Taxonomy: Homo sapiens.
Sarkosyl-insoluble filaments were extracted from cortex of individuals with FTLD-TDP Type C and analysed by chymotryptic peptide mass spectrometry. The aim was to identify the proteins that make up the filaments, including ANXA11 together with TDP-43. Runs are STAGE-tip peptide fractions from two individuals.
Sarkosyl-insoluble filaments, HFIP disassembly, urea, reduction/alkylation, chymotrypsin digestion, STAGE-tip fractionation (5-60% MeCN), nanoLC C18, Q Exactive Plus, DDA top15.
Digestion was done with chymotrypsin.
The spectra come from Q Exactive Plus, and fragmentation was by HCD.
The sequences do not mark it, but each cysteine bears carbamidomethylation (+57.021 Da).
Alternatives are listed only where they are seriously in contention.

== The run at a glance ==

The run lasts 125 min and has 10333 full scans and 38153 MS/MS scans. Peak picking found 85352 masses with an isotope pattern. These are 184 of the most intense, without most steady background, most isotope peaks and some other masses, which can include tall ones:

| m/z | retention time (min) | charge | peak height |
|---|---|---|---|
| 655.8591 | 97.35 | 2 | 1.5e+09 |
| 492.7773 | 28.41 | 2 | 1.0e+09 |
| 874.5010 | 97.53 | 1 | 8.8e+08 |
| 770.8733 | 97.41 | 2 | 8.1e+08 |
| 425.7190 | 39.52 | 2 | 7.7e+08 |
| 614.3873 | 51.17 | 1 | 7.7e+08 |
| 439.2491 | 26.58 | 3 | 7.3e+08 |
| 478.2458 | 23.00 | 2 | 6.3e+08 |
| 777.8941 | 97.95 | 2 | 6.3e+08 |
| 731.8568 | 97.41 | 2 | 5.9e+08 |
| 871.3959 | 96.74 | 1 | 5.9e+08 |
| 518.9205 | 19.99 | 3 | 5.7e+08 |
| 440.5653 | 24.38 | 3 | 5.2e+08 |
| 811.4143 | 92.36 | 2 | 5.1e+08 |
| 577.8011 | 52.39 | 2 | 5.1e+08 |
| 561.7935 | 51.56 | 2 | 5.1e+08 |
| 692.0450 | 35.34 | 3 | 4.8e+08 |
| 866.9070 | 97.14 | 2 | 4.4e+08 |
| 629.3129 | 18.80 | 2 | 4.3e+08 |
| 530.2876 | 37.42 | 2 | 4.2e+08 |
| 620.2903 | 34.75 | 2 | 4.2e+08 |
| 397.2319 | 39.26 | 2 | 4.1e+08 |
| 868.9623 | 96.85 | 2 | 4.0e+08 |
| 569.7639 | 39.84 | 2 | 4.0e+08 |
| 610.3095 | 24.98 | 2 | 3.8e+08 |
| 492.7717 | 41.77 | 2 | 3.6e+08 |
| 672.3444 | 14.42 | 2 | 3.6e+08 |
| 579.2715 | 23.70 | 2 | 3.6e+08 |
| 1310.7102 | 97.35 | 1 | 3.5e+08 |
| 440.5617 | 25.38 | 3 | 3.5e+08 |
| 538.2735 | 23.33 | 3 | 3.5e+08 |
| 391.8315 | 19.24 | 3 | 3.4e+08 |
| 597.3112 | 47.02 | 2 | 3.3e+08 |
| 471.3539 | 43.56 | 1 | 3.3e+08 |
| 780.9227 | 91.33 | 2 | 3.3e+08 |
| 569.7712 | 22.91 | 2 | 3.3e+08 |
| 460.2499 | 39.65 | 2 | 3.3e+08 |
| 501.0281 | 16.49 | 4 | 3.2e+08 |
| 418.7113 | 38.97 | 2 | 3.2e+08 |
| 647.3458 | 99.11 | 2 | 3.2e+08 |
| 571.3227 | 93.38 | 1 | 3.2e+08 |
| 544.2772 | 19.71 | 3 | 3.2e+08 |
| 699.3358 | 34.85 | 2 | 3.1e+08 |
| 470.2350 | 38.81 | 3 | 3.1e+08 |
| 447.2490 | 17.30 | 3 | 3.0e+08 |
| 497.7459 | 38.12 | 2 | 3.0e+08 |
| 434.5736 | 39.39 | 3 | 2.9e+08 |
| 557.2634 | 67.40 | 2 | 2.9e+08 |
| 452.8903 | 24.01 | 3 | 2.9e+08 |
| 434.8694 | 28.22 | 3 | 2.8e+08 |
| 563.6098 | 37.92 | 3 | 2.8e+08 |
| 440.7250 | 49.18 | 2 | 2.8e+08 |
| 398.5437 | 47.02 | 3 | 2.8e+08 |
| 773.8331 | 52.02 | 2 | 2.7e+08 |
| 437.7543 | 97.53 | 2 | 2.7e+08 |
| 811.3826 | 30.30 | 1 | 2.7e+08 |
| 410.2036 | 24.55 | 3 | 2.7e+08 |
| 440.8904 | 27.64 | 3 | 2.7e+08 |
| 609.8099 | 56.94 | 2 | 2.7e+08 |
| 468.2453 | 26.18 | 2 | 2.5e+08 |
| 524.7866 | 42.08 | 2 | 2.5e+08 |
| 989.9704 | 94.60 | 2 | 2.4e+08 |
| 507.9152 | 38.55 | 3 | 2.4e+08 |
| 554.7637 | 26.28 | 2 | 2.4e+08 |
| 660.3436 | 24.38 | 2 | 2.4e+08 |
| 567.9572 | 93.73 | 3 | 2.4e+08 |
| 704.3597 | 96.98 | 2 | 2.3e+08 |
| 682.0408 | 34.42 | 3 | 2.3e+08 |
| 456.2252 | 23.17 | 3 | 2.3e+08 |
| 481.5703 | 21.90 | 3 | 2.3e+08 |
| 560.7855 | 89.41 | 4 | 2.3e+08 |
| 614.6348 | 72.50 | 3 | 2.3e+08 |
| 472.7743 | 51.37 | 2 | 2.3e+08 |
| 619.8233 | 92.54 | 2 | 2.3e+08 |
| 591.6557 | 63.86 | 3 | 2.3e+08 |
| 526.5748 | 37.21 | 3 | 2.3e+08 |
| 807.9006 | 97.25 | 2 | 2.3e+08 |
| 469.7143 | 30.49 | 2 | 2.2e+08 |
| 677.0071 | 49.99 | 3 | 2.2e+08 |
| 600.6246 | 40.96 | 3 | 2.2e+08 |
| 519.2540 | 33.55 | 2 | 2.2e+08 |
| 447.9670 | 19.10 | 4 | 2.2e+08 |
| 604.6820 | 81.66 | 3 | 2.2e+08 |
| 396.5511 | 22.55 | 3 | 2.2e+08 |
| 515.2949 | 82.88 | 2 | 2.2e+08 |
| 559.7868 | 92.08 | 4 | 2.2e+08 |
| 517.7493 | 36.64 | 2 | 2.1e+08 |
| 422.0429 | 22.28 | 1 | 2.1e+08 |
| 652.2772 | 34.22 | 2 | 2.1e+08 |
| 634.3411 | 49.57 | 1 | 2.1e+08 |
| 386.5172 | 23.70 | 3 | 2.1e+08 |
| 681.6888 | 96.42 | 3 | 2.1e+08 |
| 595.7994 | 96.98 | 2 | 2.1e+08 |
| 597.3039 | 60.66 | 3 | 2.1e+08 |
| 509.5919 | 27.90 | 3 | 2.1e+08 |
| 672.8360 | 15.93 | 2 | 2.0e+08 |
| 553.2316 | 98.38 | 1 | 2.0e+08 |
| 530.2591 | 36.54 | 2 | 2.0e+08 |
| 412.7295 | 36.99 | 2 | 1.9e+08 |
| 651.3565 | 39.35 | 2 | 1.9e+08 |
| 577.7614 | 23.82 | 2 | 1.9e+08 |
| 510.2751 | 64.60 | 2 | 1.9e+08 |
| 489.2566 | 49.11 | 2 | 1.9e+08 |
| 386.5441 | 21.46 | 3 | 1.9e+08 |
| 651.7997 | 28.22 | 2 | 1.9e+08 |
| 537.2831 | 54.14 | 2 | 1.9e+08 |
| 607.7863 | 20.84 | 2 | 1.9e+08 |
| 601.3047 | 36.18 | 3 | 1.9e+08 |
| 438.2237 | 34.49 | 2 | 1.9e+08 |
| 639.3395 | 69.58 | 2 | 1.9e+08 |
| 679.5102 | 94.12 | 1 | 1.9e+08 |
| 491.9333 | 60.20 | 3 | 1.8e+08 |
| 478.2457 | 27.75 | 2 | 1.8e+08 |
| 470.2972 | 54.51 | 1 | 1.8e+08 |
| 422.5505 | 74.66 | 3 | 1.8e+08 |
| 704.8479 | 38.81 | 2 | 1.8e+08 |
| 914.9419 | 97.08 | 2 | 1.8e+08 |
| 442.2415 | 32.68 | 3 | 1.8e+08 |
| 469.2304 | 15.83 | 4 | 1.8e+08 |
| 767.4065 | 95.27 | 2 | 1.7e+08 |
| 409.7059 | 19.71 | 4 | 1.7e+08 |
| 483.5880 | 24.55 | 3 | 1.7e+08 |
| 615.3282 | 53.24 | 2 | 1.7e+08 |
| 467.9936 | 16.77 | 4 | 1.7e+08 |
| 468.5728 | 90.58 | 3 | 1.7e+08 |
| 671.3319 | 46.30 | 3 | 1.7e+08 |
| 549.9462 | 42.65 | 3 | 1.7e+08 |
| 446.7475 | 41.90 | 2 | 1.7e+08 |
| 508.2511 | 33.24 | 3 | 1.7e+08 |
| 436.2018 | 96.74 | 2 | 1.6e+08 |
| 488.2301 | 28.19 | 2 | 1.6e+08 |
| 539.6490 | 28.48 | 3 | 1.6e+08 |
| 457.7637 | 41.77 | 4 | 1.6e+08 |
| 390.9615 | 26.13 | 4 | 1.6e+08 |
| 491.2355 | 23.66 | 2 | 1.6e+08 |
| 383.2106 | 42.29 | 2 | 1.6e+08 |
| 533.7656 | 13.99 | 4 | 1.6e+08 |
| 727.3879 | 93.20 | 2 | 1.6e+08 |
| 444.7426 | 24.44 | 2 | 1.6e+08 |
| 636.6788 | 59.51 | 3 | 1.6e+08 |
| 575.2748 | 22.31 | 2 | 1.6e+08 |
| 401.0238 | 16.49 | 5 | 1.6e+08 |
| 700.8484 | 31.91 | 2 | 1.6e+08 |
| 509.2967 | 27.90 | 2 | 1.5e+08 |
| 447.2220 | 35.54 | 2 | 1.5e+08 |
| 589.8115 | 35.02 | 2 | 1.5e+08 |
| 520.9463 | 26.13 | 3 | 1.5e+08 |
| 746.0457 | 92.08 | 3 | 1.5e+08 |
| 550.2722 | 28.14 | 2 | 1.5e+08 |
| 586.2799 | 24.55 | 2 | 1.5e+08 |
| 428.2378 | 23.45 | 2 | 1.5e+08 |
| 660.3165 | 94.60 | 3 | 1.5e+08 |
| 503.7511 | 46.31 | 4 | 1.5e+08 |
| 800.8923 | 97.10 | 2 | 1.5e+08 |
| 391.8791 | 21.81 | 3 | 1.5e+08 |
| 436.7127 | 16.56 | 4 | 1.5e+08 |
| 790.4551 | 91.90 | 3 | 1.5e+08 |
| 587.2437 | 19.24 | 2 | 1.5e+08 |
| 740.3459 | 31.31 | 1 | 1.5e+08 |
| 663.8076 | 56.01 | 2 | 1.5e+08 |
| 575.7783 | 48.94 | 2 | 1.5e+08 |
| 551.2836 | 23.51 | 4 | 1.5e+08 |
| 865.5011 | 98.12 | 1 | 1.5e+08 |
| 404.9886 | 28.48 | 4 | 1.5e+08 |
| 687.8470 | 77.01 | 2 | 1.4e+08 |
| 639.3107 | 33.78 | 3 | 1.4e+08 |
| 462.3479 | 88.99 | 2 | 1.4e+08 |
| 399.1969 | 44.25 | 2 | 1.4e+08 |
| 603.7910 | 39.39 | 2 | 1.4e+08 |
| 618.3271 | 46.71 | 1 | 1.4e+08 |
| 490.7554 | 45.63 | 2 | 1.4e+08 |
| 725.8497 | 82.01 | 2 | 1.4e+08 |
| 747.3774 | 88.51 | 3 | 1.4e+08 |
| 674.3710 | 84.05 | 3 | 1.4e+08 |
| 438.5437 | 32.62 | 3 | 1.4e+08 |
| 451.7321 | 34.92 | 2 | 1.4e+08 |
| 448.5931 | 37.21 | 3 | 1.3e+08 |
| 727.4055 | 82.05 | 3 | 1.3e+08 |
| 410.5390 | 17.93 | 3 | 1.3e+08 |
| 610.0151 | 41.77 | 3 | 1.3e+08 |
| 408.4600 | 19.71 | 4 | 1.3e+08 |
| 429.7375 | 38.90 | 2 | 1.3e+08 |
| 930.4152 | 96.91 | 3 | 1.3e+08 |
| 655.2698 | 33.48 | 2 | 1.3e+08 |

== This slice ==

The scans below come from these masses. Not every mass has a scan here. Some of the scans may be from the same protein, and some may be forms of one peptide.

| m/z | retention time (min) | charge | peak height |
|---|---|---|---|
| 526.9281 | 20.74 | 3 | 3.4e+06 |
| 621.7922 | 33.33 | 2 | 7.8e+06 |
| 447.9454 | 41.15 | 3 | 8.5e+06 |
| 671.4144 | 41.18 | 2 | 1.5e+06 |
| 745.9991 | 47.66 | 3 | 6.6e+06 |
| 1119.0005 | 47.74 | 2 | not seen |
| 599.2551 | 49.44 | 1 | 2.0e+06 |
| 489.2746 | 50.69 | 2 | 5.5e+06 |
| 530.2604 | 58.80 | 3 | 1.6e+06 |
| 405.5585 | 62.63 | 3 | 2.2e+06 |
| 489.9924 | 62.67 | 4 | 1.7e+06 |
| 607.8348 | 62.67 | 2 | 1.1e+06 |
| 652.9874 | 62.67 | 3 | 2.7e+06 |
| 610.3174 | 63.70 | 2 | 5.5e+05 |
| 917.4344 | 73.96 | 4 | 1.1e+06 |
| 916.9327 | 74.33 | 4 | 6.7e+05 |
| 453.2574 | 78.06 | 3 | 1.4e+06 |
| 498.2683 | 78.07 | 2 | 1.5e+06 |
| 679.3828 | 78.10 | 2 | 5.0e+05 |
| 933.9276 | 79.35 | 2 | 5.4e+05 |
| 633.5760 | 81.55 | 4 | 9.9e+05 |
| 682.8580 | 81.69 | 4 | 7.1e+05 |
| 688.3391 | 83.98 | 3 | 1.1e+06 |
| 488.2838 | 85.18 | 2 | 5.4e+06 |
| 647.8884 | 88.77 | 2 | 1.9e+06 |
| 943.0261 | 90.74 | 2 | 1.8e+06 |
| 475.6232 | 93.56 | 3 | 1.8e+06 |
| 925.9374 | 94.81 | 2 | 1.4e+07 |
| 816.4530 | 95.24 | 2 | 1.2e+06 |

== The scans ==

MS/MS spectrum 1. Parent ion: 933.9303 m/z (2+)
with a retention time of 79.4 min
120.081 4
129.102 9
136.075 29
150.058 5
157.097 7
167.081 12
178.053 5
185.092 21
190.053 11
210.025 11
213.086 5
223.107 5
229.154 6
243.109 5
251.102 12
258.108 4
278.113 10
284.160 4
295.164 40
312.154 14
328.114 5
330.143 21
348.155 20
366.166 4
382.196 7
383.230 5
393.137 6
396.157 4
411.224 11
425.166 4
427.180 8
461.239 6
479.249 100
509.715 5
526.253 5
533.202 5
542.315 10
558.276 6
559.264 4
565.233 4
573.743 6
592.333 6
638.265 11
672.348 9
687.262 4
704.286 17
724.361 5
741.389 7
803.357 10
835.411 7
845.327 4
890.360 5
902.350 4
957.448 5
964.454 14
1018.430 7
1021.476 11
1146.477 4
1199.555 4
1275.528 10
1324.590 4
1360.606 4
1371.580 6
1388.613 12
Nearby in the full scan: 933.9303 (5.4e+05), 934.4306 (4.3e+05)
Sequence: [+42.0106]-M[+15.9949]NQTDKNQQEIPSYL
Posterior probability: 99%
Fragment matches: immonium Y 136.075, internal-PS-CO 157.097, internal-PS-H2O 167.081, internal-PS 185.092, b1 190.053, internal-SY-CO 223.107, internal-NQ 243.109, internal-SY 251.102, internal-QE 258.108, y2 295.164, internal-PSY-H2O 330.143, internal-PSY 348.155, y3 382.196, y4-H2O 461.239, y4 479.249, b8++ 509.715, b4 533.202, b9-NH3++ 565.233, b9++ 573.743, y5 592.333, b10++ 638.265, b7 890.360, b8 1018.430, b9 1146.477, b10 1275.528, a11 1360.606, b11-NH3 1371.580, b11 1388.613

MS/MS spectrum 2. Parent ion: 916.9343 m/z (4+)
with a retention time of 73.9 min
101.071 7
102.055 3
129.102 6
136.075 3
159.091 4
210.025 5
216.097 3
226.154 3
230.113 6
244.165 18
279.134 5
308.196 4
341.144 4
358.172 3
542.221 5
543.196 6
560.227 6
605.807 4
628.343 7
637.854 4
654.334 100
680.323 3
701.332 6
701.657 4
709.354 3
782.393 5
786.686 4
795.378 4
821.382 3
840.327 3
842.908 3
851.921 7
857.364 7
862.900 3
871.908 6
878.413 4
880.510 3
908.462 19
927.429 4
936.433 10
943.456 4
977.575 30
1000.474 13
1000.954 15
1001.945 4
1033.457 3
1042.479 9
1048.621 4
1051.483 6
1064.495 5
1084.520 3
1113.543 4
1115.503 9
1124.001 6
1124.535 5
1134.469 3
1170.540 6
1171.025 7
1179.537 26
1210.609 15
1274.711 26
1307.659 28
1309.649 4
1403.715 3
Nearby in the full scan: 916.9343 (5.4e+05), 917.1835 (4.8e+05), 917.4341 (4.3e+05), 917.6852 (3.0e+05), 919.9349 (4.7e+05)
Sequence: IDAQREKQDLGEEETEETQQPPLGGEEPTWPK
Posterior probability: 90%
Fragment matches: immonium Q 101.071, immonium E 102.055, y1-H2O 129.102, immonium W 159.091, y2-H2O 226.154, internal-TQ 230.113, y2 244.165, internal-PPL 308.196, internal-TQQ 358.172, y11++ 605.807, y5 628.343, y12++ 654.334, y13-H2O++ 709.354, y14++ 782.393, b20+++ 786.686, b14++ 821.382, b15-H2O++ 862.900, b15++ 871.908, b16-H2O++ 927.429, b16++ 936.433, y8 943.456, y9 1000.474, b17++ 1000.954, b18-H2O++ 1042.479, b18++ 1051.483, b9 1084.520, y10 1113.543, b19++ 1115.503, b20-H2O++ 1170.540, b20-NH3++ 1171.025, b20++ 1179.537, y11 1210.609, y12 1307.659

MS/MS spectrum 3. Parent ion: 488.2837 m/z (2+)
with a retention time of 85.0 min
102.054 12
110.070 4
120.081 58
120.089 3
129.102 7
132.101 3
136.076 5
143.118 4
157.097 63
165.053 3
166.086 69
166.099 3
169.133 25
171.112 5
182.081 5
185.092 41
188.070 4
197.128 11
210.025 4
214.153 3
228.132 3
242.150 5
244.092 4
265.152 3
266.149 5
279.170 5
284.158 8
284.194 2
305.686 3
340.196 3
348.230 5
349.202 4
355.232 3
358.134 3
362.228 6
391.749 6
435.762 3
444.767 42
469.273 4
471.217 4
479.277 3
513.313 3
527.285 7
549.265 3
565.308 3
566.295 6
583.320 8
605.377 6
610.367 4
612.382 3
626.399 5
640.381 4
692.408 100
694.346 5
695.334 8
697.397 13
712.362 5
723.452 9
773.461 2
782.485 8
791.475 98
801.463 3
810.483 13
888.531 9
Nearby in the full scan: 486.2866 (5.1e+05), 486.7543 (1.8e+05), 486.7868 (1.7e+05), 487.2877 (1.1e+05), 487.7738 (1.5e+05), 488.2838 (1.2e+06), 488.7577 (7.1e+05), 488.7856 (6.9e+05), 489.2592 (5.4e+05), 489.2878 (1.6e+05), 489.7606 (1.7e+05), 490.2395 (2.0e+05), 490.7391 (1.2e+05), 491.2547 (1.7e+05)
Sequence: SPVSRIGLF
Posterior probability: 99%
Fragment matches: immonium F 120.081, internal-IG-CO 143.118, a2 157.097, y1 166.086, internal-PV-CO 169.133, internal-IG 171.112, b2 185.092, internal-PV 197.128, b3-H2O 266.149, y2 279.170, b3 284.158, internal-IGL 284.194, b7-H2O++ 340.196, b7++ 349.202, y8-H2O++ 435.762, y8++ 444.767, precursor-H2O++ 479.277, y5 605.377, internal-PVSRIG 610.367, a6 612.382, b6 640.381, y6 692.408, b7 697.397, y7-H2O 773.461, a8 782.485, y7 791.475, b8 810.483, y8 888.531
Probable second peptide in the scan: QILNNEVF (2+, m/z 488.76): b2 242.150, y2 265.152, b3 355.232, b4 469.273, b5 583.320, b6 712.362

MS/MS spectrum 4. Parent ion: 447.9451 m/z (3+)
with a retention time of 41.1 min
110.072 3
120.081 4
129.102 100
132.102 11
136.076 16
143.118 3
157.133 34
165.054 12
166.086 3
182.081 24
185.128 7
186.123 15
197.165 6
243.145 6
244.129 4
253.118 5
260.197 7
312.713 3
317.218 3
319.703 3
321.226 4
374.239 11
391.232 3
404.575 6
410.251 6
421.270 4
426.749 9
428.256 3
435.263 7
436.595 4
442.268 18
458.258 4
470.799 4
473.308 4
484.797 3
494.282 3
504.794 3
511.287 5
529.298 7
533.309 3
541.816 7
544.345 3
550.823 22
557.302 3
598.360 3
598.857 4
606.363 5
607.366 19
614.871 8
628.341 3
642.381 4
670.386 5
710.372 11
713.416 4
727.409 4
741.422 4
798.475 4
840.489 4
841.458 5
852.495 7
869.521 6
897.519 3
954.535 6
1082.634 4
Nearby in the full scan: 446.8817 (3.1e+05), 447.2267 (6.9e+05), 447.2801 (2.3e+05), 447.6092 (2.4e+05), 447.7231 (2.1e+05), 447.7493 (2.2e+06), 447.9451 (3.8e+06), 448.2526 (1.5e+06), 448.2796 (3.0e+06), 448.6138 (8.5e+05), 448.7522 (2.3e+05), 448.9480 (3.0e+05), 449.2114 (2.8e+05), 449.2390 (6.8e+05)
Sequence: KITRGIEAVGGKL
Posterior probability: 99%
Fragment matches: y1 132.102, internal-GGK 243.145, y2 260.197, y3 317.218, y4 374.239, b7-NH3++ 391.232, b8-NH3++ 426.749, b8++ 435.263, precursor-NH3+++ 442.268, y5 473.308, b9++ 484.797, b10-NH3++ 504.794, b11-NH3++ 533.309, b11++ 541.816, y6 544.345, y11++ 550.823, y12-H2O++ 598.360, y12-NH3++ 598.857, y12++ 607.366, b7 798.475, b8-NH3 852.495, b8 869.521, b11 1082.634

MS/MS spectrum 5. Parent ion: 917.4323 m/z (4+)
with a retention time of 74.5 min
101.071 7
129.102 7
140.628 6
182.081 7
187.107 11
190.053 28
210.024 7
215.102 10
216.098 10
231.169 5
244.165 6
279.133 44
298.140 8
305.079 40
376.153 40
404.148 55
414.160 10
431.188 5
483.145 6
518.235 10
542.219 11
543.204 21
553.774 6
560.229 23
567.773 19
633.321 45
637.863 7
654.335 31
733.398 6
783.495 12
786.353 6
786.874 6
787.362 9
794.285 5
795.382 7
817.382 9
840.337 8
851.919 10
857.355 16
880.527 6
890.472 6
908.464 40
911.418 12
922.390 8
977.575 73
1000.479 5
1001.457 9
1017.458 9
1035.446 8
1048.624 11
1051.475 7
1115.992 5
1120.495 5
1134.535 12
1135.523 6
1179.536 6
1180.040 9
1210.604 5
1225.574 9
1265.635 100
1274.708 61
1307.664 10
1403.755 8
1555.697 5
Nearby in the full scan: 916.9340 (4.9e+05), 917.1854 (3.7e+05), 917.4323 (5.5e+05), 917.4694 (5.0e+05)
Sequence: IDAQREKQDLGEEETEETQ[+0.9840]QPPLGGEEPTWPK with an M+1 precursor
Posterior probability: 25%
Alternatives: IDAQREKQ[+0.9840]DLGEEETEETQQPPLGGEEPTWPK with an M+1 precursor, 10%; IDAQ[+0.9840]REKQDLGEEETEETQQPPLGGEEPTWPK with an M+1 precursor, 10%; IDAQREKQDLGEEETEETQQPPLGGEEPTWPK with an M+2 precursor, 5%
Deamidation and a 13C precursor both add about 1 Da.
Fragment matches (best match): immonium Q 101.071, y1-H2O 129.102, y2 244.165, y12++ 654.335, y9 1000.479, b18++ 1051.475, b19++ 1115.992, b20++ 1180.040, y11 1210.604, y12 1307.664

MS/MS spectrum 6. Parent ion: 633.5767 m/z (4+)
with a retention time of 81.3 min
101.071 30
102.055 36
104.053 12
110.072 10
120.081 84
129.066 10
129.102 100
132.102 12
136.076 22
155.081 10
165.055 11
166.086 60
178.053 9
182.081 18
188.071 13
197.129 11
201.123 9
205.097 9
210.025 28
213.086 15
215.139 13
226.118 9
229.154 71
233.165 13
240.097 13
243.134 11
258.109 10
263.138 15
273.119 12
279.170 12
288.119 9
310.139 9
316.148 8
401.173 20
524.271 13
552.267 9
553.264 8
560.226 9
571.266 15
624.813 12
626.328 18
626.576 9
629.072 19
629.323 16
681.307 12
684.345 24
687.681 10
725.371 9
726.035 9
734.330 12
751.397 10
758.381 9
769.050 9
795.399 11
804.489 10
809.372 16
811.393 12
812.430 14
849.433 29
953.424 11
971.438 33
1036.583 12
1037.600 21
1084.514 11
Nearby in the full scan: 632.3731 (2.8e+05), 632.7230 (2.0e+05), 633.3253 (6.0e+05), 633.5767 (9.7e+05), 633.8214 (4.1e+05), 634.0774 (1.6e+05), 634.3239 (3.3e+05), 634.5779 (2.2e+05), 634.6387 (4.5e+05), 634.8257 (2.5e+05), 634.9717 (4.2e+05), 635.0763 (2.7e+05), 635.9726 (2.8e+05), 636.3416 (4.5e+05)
Sequence: no peptide assigned

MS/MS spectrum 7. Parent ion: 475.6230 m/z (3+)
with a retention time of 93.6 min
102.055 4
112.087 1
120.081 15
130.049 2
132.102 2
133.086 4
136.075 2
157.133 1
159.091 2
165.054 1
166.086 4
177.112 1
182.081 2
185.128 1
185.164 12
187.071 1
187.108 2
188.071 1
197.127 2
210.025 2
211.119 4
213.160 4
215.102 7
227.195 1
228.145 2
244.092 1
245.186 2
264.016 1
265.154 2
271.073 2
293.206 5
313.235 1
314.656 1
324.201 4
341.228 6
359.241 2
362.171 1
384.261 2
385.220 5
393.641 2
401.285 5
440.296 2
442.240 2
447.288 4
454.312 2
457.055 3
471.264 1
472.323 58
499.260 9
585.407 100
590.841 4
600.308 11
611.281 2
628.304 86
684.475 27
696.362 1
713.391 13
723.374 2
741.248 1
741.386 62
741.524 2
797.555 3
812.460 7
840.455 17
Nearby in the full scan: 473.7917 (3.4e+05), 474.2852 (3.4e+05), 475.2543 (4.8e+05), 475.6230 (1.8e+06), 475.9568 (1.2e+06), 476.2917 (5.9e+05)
Sequence: RVEGGELVIARIL
Posterior probability: 99%
Fragment matches: immonium E 102.055, immonium R-NH3 112.087, b2-NH3++ 120.081, y1 132.102, internal-IA-CO 157.133, internal-IA 185.128, internal-LV-CO 185.164, internal-EG 187.071, internal-LV 213.160, internal-AR 228.145, internal-EGG 244.092, y2 245.186, y5++ 293.206, b6++ 314.656, internal-IAR 341.228, y3-NH3 384.261, b3 385.220, y3 401.285, internal-VIAR 440.296, b4 442.240, y4-H2O 454.312, a5 471.264, y4 472.323, b5 499.260, y5 585.407, b11++ 590.841, a6 600.308, b6-NH3 611.281, b6 628.304, y6 684.475, a7 713.391, b7-H2O 723.374, b7 741.386, y7 797.555, a8 812.460, b8 840.455

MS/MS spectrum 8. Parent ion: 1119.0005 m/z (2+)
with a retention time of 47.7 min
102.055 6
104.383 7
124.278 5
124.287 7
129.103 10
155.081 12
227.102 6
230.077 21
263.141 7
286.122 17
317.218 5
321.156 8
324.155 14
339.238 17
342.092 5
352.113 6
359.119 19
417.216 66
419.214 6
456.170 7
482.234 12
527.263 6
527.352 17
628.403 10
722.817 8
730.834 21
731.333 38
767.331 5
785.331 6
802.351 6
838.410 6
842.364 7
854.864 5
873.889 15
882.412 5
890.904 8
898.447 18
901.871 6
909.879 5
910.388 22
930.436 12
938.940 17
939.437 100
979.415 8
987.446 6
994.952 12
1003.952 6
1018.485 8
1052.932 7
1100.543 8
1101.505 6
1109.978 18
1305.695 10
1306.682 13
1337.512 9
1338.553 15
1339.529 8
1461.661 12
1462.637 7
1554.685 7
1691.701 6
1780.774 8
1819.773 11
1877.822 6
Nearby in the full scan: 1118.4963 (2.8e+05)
Sequence: NDEPPEGSMKDHPQQ[+0.9840]QPGML with an M+1 precursor
Posterior probability: 45%
Alternatives: NDEPPEGSMKDHPQ[+0.9840]QQPGML with an M+1 precursor, 40%
Fragment matches (best match): immonium E 102.055, internal-PG 155.081, internal-EP 227.102, b2 230.077, y2 263.141, internal-PGM 286.122, internal-EPP 324.155, b3-NH3 342.092, b3 359.119, y4 417.216, b4 456.170, y15++ 842.364, y8-NH3 882.412, y16++ 890.904, b16-NH3++ 901.871, b16++ 910.388, y17-H2O++ 930.436, y17++ 939.437, y18-H2O++ 994.952, y18++ 1003.952, b19++ 1052.932, precursor-NH3++ 1109.978, y14 1554.685, b15 1691.701, y16 1780.774, b16 1819.773, y17 1877.822

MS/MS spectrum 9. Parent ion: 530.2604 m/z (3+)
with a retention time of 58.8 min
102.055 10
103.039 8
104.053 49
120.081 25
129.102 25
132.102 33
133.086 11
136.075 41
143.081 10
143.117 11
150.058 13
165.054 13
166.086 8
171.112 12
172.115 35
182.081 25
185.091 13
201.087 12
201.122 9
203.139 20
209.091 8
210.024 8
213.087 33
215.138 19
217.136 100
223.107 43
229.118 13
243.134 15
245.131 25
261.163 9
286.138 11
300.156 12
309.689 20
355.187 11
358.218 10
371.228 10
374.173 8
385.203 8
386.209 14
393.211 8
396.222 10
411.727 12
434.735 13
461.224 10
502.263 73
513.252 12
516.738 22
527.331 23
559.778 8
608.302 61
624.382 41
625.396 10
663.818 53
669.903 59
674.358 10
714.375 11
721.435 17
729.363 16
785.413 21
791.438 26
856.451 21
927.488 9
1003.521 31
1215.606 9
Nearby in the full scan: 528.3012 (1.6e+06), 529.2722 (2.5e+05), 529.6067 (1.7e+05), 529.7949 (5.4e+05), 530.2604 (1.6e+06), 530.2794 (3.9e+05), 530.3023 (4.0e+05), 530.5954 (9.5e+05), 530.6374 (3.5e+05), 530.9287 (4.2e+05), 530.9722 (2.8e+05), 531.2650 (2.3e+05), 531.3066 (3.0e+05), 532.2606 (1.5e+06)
Sequence: MLEPDPDKRPDIY
Posterior probability: 99%
Fragment matches: immonium E 102.055, immonium M 104.053, immonium Y 136.075, y1 182.081, a2 217.136, b2 245.131, b3 374.173, y6++ 396.222, y8++ 502.263, y9++ 559.778, y10++ 608.302, y11-H2O++ 663.818, y12++ 729.363, y6 791.438, y8 1003.521, y10 1215.606

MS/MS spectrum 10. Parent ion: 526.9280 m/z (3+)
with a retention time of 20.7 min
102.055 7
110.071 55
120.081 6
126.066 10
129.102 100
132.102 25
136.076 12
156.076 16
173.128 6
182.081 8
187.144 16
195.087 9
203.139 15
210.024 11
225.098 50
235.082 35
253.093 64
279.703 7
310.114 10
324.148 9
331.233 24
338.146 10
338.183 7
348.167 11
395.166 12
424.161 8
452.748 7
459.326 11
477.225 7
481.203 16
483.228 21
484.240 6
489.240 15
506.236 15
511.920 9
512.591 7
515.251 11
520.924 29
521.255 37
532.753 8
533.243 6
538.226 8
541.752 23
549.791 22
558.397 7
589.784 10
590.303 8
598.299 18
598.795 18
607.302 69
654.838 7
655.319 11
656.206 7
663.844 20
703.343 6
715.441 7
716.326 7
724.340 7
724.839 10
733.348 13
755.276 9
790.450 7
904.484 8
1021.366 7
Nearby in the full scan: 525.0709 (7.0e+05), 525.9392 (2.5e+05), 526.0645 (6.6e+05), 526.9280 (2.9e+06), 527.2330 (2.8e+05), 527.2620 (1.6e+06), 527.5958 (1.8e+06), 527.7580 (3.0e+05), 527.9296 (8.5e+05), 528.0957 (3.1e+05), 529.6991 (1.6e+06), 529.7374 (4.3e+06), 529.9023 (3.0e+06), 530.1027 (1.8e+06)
Sequence: unidentified

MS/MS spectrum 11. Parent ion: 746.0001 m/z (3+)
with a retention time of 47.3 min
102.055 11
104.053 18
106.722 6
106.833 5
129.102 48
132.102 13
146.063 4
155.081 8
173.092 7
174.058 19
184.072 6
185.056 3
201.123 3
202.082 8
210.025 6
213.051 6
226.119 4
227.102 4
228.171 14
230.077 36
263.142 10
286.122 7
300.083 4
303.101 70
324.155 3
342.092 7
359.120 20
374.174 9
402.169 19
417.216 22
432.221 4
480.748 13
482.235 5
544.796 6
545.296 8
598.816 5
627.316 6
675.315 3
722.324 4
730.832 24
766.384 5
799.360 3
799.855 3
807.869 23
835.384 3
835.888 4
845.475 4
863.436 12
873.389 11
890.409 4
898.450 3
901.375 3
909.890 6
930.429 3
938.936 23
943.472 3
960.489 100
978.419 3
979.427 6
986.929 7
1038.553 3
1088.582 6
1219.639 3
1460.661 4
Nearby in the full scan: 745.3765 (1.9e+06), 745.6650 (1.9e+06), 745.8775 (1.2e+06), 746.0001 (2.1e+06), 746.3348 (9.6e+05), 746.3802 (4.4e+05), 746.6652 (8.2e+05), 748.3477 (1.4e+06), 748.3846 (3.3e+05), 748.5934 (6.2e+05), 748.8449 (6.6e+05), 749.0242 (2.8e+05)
Sequence: NDEPPEGSMKDHPQQQPGML with an M+1 precursor
Posterior probability: 90%
Fragment matches: immonium E 102.055, immonium M 104.053, y1 132.102, a2 202.082, b2-NH3 213.051, b2 230.077, y2 263.142, internal-PGM 286.122, internal-EPP 324.155, b3-NH3 342.092, b3 359.120, y4 417.216, internal-PQQQ 482.235, y16++ 890.409, y8 898.450, b16-NH3++ 901.375, b16++ 909.890, y17-NH3++ 930.429, y17++ 938.936, b18-NH3++ 978.419, b18++ 986.929

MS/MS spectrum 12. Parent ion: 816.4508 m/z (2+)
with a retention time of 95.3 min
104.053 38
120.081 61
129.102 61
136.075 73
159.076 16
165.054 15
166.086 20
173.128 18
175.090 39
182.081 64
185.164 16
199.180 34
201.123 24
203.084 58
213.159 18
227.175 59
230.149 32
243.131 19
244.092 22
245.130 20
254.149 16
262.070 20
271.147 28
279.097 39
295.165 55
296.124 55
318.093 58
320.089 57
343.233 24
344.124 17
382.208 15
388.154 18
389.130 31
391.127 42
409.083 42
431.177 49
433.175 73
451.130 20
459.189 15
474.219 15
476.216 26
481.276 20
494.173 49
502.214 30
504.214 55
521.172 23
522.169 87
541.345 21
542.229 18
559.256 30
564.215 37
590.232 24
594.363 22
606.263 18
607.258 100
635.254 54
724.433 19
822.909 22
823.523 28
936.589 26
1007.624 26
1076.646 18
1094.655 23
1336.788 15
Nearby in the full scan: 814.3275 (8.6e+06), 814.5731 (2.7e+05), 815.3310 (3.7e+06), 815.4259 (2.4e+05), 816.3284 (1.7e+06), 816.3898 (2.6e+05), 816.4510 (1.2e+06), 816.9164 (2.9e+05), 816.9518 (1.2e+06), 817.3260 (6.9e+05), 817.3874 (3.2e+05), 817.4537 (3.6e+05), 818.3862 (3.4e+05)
Sequence: TKLPNGLVIASLENY
Posterior probability: 99%
Fragment matches: immonium Y 136.075, y1 182.081, b2 230.149, y2-NH3 279.097, y2 296.124, b3 343.233, b7 724.433, b9 936.589, b10 1007.624, b11-H2O 1076.646, b11 1094.655, b13 1336.788

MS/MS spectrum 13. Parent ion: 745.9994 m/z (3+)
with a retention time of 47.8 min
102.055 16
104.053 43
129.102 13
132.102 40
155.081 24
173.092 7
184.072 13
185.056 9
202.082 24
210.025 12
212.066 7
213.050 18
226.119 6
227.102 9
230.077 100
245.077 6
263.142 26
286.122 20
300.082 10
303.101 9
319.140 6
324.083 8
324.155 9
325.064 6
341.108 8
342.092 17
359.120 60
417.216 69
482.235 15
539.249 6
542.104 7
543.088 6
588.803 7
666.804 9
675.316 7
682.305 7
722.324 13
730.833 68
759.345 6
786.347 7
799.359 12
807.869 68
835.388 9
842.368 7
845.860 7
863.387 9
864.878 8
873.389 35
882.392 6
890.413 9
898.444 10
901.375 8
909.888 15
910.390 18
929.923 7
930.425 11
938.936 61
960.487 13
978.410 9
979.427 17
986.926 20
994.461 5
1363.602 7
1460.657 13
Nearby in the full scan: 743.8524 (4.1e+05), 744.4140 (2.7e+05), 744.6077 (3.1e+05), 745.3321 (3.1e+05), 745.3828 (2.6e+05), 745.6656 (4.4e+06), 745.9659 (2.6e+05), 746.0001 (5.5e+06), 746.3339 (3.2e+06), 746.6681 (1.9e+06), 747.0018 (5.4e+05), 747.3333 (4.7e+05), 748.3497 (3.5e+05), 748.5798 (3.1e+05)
Sequence: NDEPPEGSMKDHPQQQPGML with an M+1 precursor
Posterior probability: 90%
Fragment matches: immonium E 102.055, immonium M 104.053, y1 132.102, internal-PG 155.081, a2 202.082, b2-H2O 212.066, b2-NH3 213.050, internal-PQ 226.119, internal-EP 227.102, b2 230.077, internal-DE 245.077, y2 263.142, internal-PGM 286.122, internal-EPP 324.155, b3-H2O 341.108, b3-NH3 342.092, b3 359.120, y4 417.216, internal-PQQQ 482.235, b15++ 845.860, y16++ 890.413, y8 898.444, b16-NH3++ 901.375, b16++ 909.888, b16++ isotope 910.390, y17-H2O++ 929.923, y17-NH3++ 930.425, y17++ 938.936, b18-NH3++ 978.410, b18++ 986.926, y18-H2O++ 994.461

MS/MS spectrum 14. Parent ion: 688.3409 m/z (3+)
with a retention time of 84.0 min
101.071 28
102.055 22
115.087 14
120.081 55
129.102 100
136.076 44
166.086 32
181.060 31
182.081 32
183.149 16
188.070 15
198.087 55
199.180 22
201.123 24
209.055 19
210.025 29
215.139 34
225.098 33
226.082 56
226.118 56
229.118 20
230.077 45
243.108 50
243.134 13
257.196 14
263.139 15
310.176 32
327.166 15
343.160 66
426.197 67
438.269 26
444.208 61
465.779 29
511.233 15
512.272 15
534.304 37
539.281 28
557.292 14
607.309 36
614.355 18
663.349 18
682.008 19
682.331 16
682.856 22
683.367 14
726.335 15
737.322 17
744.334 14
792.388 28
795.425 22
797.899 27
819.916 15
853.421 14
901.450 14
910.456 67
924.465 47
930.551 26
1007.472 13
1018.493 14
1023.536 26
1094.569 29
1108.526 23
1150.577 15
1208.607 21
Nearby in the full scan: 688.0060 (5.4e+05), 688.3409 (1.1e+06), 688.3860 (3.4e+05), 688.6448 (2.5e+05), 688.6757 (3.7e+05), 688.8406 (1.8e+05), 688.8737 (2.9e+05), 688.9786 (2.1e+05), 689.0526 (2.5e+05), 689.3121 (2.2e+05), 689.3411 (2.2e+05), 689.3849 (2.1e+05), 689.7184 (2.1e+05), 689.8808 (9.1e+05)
Sequence: QNPQTEGVNAVEDEIKKY with an M+1 precursor
Posterior probability: 99%
Fragment matches: a1 101.071, immonium E 102.055, immonium Y 136.076, y1 182.081, b2-H2O 225.098, b2-NH3 226.082, b2 243.108, y2 310.176, internal-PQT 327.166, y3 438.269, y8++ 512.272, y9-NH3++ 539.281, y16+++ 607.309, precursor-H2O+++ 682.008, precursor-NH3+++ 682.331, y12++ 682.856, b7-H2O 737.322, y6 795.425, y14++ 797.899, y15-NH3++ 853.421, y16-H2O++ 901.450, y16++ 910.456, y7 924.465, y8 1023.536, y9 1094.569, y10 1208.607

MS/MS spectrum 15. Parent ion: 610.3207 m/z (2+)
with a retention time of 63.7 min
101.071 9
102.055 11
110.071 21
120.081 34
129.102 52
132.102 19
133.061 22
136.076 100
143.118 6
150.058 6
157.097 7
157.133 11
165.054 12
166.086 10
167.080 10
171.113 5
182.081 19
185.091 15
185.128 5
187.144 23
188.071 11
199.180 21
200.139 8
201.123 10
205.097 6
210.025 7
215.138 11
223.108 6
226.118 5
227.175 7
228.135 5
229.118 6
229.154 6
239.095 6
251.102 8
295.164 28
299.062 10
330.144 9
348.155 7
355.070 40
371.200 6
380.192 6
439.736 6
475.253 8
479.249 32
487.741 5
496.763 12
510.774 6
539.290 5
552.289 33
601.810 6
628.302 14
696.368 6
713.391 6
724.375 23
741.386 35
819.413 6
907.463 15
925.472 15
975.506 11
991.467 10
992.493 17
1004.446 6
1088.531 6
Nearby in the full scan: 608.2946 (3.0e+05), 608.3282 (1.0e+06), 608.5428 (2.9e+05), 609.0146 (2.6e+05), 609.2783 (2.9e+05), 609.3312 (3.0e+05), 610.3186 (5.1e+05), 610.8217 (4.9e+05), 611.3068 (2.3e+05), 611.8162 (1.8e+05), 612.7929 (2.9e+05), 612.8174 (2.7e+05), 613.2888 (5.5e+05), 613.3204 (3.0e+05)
Compared with scan 1, this peptide measures about 647.22 Da lighter. The peaks in common include scan 1's y2 and y4. Shifted by that mass: scan 1's b10 to 628.302 (b5 here), b11 to 741.386 (b6 here).
Sequence: KNQQEIPSYL
Posterior probability: 99%
Fragment matches: immonium Q 101.071, immonium E 102.055, y1 132.102, immonium Y 136.076, b2-NH3 226.118, y2 295.164, internal-PSY-H2O 330.144, internal-PSY 348.155, b3 371.200, y4 479.249, precursor-NH3++ 601.810, b5 628.302, a6 713.391, b6 741.386, b8-H2O 907.463, b8 925.472, b9 1088.531

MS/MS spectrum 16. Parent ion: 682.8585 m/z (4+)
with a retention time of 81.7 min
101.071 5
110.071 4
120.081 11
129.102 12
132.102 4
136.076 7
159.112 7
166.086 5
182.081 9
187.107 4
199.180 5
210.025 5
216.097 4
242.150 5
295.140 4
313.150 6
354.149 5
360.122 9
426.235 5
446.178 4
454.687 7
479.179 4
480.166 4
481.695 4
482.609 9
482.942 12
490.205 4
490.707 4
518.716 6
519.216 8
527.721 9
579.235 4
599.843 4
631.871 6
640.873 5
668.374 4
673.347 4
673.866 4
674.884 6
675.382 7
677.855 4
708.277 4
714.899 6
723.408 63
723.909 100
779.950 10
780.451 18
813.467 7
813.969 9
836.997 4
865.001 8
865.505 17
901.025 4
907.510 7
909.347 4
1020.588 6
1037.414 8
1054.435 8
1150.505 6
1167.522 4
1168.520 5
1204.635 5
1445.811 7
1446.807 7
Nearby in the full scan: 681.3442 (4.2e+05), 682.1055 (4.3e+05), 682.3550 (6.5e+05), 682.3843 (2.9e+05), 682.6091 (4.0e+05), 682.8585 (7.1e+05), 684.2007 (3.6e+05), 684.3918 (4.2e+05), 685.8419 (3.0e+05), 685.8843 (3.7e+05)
Sequence: QACHVEGGSAGLIPSQLLEEKRKAF with an M+3 precursor
Posterior probability: 90%
Fragment matches: a1 101.071, immonium H 110.071, immonium F 120.081, y1 166.086, internal-SQ 216.097, internal-QL 242.150, internal-PSQ-H2O 295.140, internal-PSQ 313.150, b6-H2O++ 354.149, internal-IPSQ 426.235, b9-H2O++ 454.687, b4-H2O 479.179, b4-NH3 480.166, y12+++ 482.609, y12+++ isotope 482.942, b10-H2O++ 490.205, b10-H2O++ isotope 490.707, b11-H2O++ 518.716, b11-H2O++ isotope 519.216, b11++ 527.721, b5-NH3 579.235, y11++ 674.884, y11++ isotope 675.382, precursor-NH3++++ 677.855, b6-NH3 708.277, y12-NH3++ 714.899, y12++ 723.408, y12++ isotope 723.909, y13++ 779.950, y13++ isotope 780.451, y15++ 865.001, y15++ isotope 865.505, b9-NH3 909.347, y8 1020.588, b11-NH3 1037.414, b11 1054.435, b12-NH3 1150.505, b12 1167.522, b12 isotope 1168.520, y12 1445.811, y12 isotope 1446.807

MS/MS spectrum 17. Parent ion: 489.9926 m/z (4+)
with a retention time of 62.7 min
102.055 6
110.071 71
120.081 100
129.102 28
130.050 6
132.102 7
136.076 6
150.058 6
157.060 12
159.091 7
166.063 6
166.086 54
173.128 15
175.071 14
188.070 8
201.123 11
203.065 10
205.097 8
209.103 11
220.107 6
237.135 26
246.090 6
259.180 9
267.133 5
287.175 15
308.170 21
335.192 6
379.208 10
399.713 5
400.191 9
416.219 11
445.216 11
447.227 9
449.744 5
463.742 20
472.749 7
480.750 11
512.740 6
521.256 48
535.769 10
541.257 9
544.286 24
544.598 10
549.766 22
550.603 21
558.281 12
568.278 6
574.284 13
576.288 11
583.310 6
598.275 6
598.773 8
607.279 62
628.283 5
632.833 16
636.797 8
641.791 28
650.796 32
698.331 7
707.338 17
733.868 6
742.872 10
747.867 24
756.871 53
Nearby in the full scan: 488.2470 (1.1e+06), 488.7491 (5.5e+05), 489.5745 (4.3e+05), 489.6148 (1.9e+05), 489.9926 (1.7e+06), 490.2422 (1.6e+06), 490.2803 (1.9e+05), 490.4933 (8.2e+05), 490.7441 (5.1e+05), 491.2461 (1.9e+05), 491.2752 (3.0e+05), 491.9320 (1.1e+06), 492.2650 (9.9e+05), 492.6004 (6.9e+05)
Sequence: RGGEIREQN[+0.9840]GDSLVHAAF
Posterior probability: 99%
Fragment matches: immonium E 102.055, immonium H 110.071, immonium F 120.081, y1 166.086, internal-SL-CO 173.128, internal-DS-CO 175.071, internal-SL 201.123, internal-DS 203.065, internal-HA 209.103, internal-VH 237.135, internal-VHA 308.170, b6++ 335.192, internal-VHAA 379.208, b7++ 399.713, b4 400.191, y4 445.216, b8++ 463.742, b9-NH3++ 512.740, b9++ 521.256, b10-NH3++ 541.257, y5 544.286, b10++ 549.766, b15+++ 550.603, b16+++ 574.284, b11-H2O++ 598.275, b11-H2O++ isotope 598.773, b11++ 607.279, b12-H2O++ 641.791, b12++ 650.796, b13-H2O++ 698.331, b13++ 707.338, b14-H2O++ 747.867, b14++ 756.871

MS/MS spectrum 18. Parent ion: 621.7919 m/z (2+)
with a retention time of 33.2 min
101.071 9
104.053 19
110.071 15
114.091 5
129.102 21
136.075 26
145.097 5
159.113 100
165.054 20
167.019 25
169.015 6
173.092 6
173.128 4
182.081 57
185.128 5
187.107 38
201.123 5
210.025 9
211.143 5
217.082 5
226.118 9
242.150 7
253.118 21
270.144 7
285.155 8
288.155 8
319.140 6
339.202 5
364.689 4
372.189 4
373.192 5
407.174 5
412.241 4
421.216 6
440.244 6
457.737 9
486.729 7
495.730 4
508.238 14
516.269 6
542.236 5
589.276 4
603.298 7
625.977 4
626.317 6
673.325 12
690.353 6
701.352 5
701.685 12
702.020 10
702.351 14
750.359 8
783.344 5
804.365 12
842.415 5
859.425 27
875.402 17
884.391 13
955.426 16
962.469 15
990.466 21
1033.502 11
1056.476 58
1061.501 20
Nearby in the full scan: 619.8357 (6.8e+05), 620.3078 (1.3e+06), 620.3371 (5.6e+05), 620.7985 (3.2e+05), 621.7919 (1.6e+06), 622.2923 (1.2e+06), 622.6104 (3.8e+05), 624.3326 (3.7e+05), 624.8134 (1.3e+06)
Sequence: SVTATRENMAY
Posterior probability: 99%
Fragment matches: immonium M 104.053, immonium Y 136.075, internal-TA-CO 145.097, a2 159.113, internal-TA 173.092, internal-VT-CO 173.128, y1 182.081, b2 187.107, internal-VT 201.123, y2 253.118, b3-H2O 270.144, b3 288.155, b7++ 373.192, b9-H2O++ 486.729, y6 783.344, b8 859.425, y7 884.391, y8 955.426, a9 962.469, b9 990.466, a10 1033.502, y9 1056.476, b10 1061.501

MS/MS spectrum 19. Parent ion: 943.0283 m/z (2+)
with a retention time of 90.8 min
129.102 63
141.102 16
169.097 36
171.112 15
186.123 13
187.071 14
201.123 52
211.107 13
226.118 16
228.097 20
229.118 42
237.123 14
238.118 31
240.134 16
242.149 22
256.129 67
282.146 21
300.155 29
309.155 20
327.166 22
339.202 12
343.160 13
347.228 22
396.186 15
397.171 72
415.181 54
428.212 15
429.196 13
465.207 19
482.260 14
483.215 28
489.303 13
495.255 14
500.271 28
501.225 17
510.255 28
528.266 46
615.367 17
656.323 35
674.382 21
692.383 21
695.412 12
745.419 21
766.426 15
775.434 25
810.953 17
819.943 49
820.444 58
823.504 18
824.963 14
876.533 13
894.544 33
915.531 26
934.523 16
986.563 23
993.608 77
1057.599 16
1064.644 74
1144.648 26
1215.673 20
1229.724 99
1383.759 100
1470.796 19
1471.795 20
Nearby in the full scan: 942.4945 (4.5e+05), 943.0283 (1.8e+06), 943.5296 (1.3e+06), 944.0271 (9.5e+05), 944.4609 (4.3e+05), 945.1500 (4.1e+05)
Sequence: EVADLQPQLKIDKAVAF
Posterior probability: 90%
Fragment matches: a2 201.123, b2-H2O 211.107, b2 229.118, y2 237.123, internal-AVA 242.149, b3-H2O 282.146, b3 300.155, internal-LQP 339.202, b4-H2O 397.171, b4 415.181, internal-ADLQ 428.212, a5 500.271, b5-H2O 510.255, b5 528.266, y11++ 615.367, b6 656.323, internal-PQLKID 695.412, y7-H2O 745.419, b14-H2O++ 766.426, b14++ 775.434, b15++ 824.963, y11 1229.724

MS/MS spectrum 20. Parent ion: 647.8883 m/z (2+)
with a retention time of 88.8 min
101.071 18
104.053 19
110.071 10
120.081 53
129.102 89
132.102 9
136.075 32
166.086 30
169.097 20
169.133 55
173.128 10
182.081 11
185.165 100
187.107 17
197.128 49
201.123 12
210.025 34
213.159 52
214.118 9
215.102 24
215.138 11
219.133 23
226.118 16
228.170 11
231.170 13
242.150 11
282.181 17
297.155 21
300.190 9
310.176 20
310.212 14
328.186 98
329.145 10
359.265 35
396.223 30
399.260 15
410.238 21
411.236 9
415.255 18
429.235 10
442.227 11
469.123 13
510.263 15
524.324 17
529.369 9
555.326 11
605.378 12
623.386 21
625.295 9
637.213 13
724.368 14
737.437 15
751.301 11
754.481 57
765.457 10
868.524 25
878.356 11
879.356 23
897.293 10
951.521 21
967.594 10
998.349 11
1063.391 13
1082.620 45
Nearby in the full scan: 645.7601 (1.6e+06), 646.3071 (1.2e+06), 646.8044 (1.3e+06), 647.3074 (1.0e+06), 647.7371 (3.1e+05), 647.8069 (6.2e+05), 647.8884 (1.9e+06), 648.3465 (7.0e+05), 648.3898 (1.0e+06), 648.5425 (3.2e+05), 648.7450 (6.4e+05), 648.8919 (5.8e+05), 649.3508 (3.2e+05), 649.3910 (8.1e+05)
Sequence: VLDVNPQAVKVL
Posterior probability: 99%
Fragment matches: immonium Q 101.071, y1 132.102, a2 185.165, b2 213.159, y2 231.170, internal-PQA 297.155, a3 300.190, b3-H2O 310.176, b3 328.186, internal-DVN 329.145, y3 359.265, internal-PQAV 396.223, internal-LDVN 442.227, y5 529.369, internal-PQAVKV 623.386, y7 754.481, y8 868.524, y9 967.594, y10 1082.620

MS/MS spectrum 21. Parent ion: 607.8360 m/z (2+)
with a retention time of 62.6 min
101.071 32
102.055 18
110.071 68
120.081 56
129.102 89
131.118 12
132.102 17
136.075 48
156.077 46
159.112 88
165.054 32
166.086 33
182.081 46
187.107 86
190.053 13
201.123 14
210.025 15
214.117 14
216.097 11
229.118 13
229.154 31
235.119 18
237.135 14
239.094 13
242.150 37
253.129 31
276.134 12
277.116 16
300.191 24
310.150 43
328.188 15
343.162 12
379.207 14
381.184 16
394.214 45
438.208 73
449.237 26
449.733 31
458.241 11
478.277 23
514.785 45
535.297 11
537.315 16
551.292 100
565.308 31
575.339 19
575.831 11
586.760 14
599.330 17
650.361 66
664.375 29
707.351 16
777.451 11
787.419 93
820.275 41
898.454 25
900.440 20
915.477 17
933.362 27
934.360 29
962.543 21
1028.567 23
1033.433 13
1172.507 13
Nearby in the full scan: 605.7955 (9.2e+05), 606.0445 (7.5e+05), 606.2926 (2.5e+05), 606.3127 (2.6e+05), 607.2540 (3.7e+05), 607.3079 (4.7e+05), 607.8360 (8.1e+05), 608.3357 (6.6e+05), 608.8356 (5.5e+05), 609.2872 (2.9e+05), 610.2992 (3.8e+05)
Sequence: SVLQHVLGAGPH
Posterior probability: 99%
Fragment matches: immonium Q 101.071, immonium H 110.071, y1 156.077, a2 159.112, b2 187.107, y2-H2O 235.119, internal-HV 237.135, internal-LQ 242.150, y2 253.129, b3 300.191, y3 310.150, internal-LQH 379.207, y4 381.184, y8++ 394.214, y5 438.208, y9-NH3++ 449.733, y9++ 458.241, internal-VLQH 478.277, y10++ 514.785, a5 537.315, y6 551.292, b5 565.308, y7 650.361, b6 664.375, y8 787.419, y9-NH3 898.454, y9 915.477, b10 962.543, y10 1028.567

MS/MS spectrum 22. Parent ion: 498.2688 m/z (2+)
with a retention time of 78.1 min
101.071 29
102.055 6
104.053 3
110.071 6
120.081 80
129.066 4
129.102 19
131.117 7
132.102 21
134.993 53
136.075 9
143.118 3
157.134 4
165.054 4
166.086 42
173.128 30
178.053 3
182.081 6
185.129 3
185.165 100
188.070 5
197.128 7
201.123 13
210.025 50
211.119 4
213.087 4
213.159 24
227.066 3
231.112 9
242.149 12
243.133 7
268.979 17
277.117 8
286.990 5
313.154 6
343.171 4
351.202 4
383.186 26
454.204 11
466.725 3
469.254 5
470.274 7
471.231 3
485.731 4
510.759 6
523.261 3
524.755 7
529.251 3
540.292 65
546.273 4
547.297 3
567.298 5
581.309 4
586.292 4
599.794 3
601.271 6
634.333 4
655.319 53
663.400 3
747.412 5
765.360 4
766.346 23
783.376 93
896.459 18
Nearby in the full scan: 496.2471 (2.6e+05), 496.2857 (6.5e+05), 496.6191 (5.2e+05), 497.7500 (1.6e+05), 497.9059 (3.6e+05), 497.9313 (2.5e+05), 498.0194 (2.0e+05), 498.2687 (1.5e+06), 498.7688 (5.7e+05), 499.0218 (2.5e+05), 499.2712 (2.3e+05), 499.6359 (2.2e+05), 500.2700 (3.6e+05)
Sequence: VLQDARFF
Posterior probability: 99%
Fragment matches: immonium Q 101.071, immonium F 120.081, y1 166.086, a2 185.165, b2 213.159, internal-LQ 242.149, y2 313.154, internal-DAR 343.171, y6-H2O++ 383.186, y3 469.254, internal-QDAR 471.231, y4-NH3 523.261, y4 540.292, y5 655.319, y6-H2O 765.360, y6-NH3 766.346, y6 783.376, y7 896.459

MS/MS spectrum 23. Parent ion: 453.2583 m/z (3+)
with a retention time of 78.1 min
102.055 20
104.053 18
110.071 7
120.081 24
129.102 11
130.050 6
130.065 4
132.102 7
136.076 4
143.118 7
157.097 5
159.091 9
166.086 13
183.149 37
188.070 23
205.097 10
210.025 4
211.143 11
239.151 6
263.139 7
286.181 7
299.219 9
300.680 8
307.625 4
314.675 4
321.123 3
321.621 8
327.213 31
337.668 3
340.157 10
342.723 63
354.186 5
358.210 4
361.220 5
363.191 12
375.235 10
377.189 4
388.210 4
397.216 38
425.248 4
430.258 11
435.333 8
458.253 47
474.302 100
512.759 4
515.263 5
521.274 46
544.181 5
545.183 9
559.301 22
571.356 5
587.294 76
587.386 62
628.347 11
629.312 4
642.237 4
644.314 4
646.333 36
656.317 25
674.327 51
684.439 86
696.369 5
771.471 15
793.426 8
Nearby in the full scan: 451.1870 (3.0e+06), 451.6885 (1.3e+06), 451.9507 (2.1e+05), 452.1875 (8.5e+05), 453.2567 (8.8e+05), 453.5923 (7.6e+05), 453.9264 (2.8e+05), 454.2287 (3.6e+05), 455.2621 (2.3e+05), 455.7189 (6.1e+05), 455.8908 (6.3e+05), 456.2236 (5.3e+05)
Sequence: RGIMESPIVRSL
Posterior probability: 99%
Fragment matches: immonium E 102.055, immonium M 104.053, y1 132.102, internal-PI-CO 183.149, internal-PI 211.143, a3 299.219, b3 327.213, b6++ 337.668, y6++ 342.723, y3-NH3 358.210, y3 375.235, b7-H2O++ 377.189, a4 430.258, b4 458.253, y4 474.302, a5 559.301, b5 587.294, y5 587.386, a6 646.333, b6-H2O 656.317, b6 674.327, y6 684.439, y7 771.471

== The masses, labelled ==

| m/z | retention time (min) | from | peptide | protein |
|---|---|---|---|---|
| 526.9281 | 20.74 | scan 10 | no label | - |
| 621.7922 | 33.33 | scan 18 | SVTATRENMAY | UQCRC2 |
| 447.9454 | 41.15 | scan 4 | KITRGIEAVGGKL | UQCRC2 |
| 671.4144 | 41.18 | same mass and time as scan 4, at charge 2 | KITRGIEAVGGKL | UQCRC2 |
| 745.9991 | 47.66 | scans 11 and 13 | NDEPPEGSMKDHPQQQPGML with an M+1 precursor | TMEM263 |
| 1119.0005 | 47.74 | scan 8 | NDEPPEGSMKDHPQQ[+0.9840]QPGML with an M+1 precursor (uncertain) | TMEM263 |
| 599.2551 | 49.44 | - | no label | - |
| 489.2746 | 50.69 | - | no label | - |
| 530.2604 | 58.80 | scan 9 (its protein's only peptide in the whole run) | MLEPDPDKRPDIY | AAK1 (rests on one peptide) |
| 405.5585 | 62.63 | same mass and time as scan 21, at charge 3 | SVLQHVLGAGPH | UQCRC2 |
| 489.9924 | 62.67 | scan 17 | RGGEIREQN[+0.9840]GDSLVHAAF | UQCRC2 |
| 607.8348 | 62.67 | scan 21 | SVLQHVLGAGPH | UQCRC2 |
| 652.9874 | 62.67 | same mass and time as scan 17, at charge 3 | RGGEIREQN[+0.9840]GDSLVHAAF | UQCRC2 |
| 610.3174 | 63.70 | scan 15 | KNQQEIPSYL | TMEM263 |
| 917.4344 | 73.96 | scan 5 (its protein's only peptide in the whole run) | IDAQREKQDLGEEETEETQ[+0.9840]QPPLGGEEPTWPK with an M+1 precursor (only a guess) | SPG7, if the peptide is right (rests on one peptide) |
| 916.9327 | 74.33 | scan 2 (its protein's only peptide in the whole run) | IDAQREKQDLGEEETEETQQPPLGGEEPTWPK | SPG7 (rests on one peptide) |
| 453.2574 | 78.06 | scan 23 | RGIMESPIVRSL | MPP2 |
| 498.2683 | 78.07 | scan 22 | VLQDARFF | YTHDC1 |
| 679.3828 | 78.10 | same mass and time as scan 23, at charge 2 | RGIMESPIVRSL | MPP2 |
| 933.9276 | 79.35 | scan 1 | [+42.0106]-M[+15.9949]NQTDKNQQEIPSYL | TMEM263 |
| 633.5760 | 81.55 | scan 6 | no label | - |
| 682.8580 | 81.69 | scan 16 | QACHVEGGSAGLIPSQLLEEKRKAF with an M+3 precursor | MPP2 |
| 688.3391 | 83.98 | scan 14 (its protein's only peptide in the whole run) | QNPQTEGVNAVEDEIKKY with an M+1 precursor | AAK1 (rests on one peptide) |
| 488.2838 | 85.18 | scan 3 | SPVSRIGLF | UQCRC2 |
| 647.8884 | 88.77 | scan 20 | VLDVNPQAVKVL | MPP2 |
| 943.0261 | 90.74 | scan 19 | EVADLQPQLKIDKAVAF | UQCRC2 |
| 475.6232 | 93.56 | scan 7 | RVEGGELVIARIL | MPP2 |
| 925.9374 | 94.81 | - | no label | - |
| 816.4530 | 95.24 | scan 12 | TKLPNGLVIASLENY | UQCRC2 |

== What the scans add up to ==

- Scans 1, 8, 11, 13 and 15: 3 peptides of Transmembrane protein 263 (TMEM263, Q8WUH6). These scans cover residues 1-35 of its 116 residues.
- Scans 3, 4, 12, 17, 18, 19 and 21: 7 peptides of Cytochrome b-c1 complex subunit 2, mitochondrial (UQCRC2, P22695). These scans cover residues 41-64, 98-121, 150-166, 254-271 and 287-298 of its 453 residues.
- Scans 7, 16, 20 and 23: 4 peptides of MAGUK p55 subfamily member 2 (MPP2, Q14168). These scans cover residues 37-48, 180-192, 295-319 and 469-480 of its 576 residues.
- Scans 9 and 14: 2 peptides of AP2-associated protein kinase 1 (AAK1, Q2M2I8). These scans cover residues 203-220 and 293-305 of its 961 residues.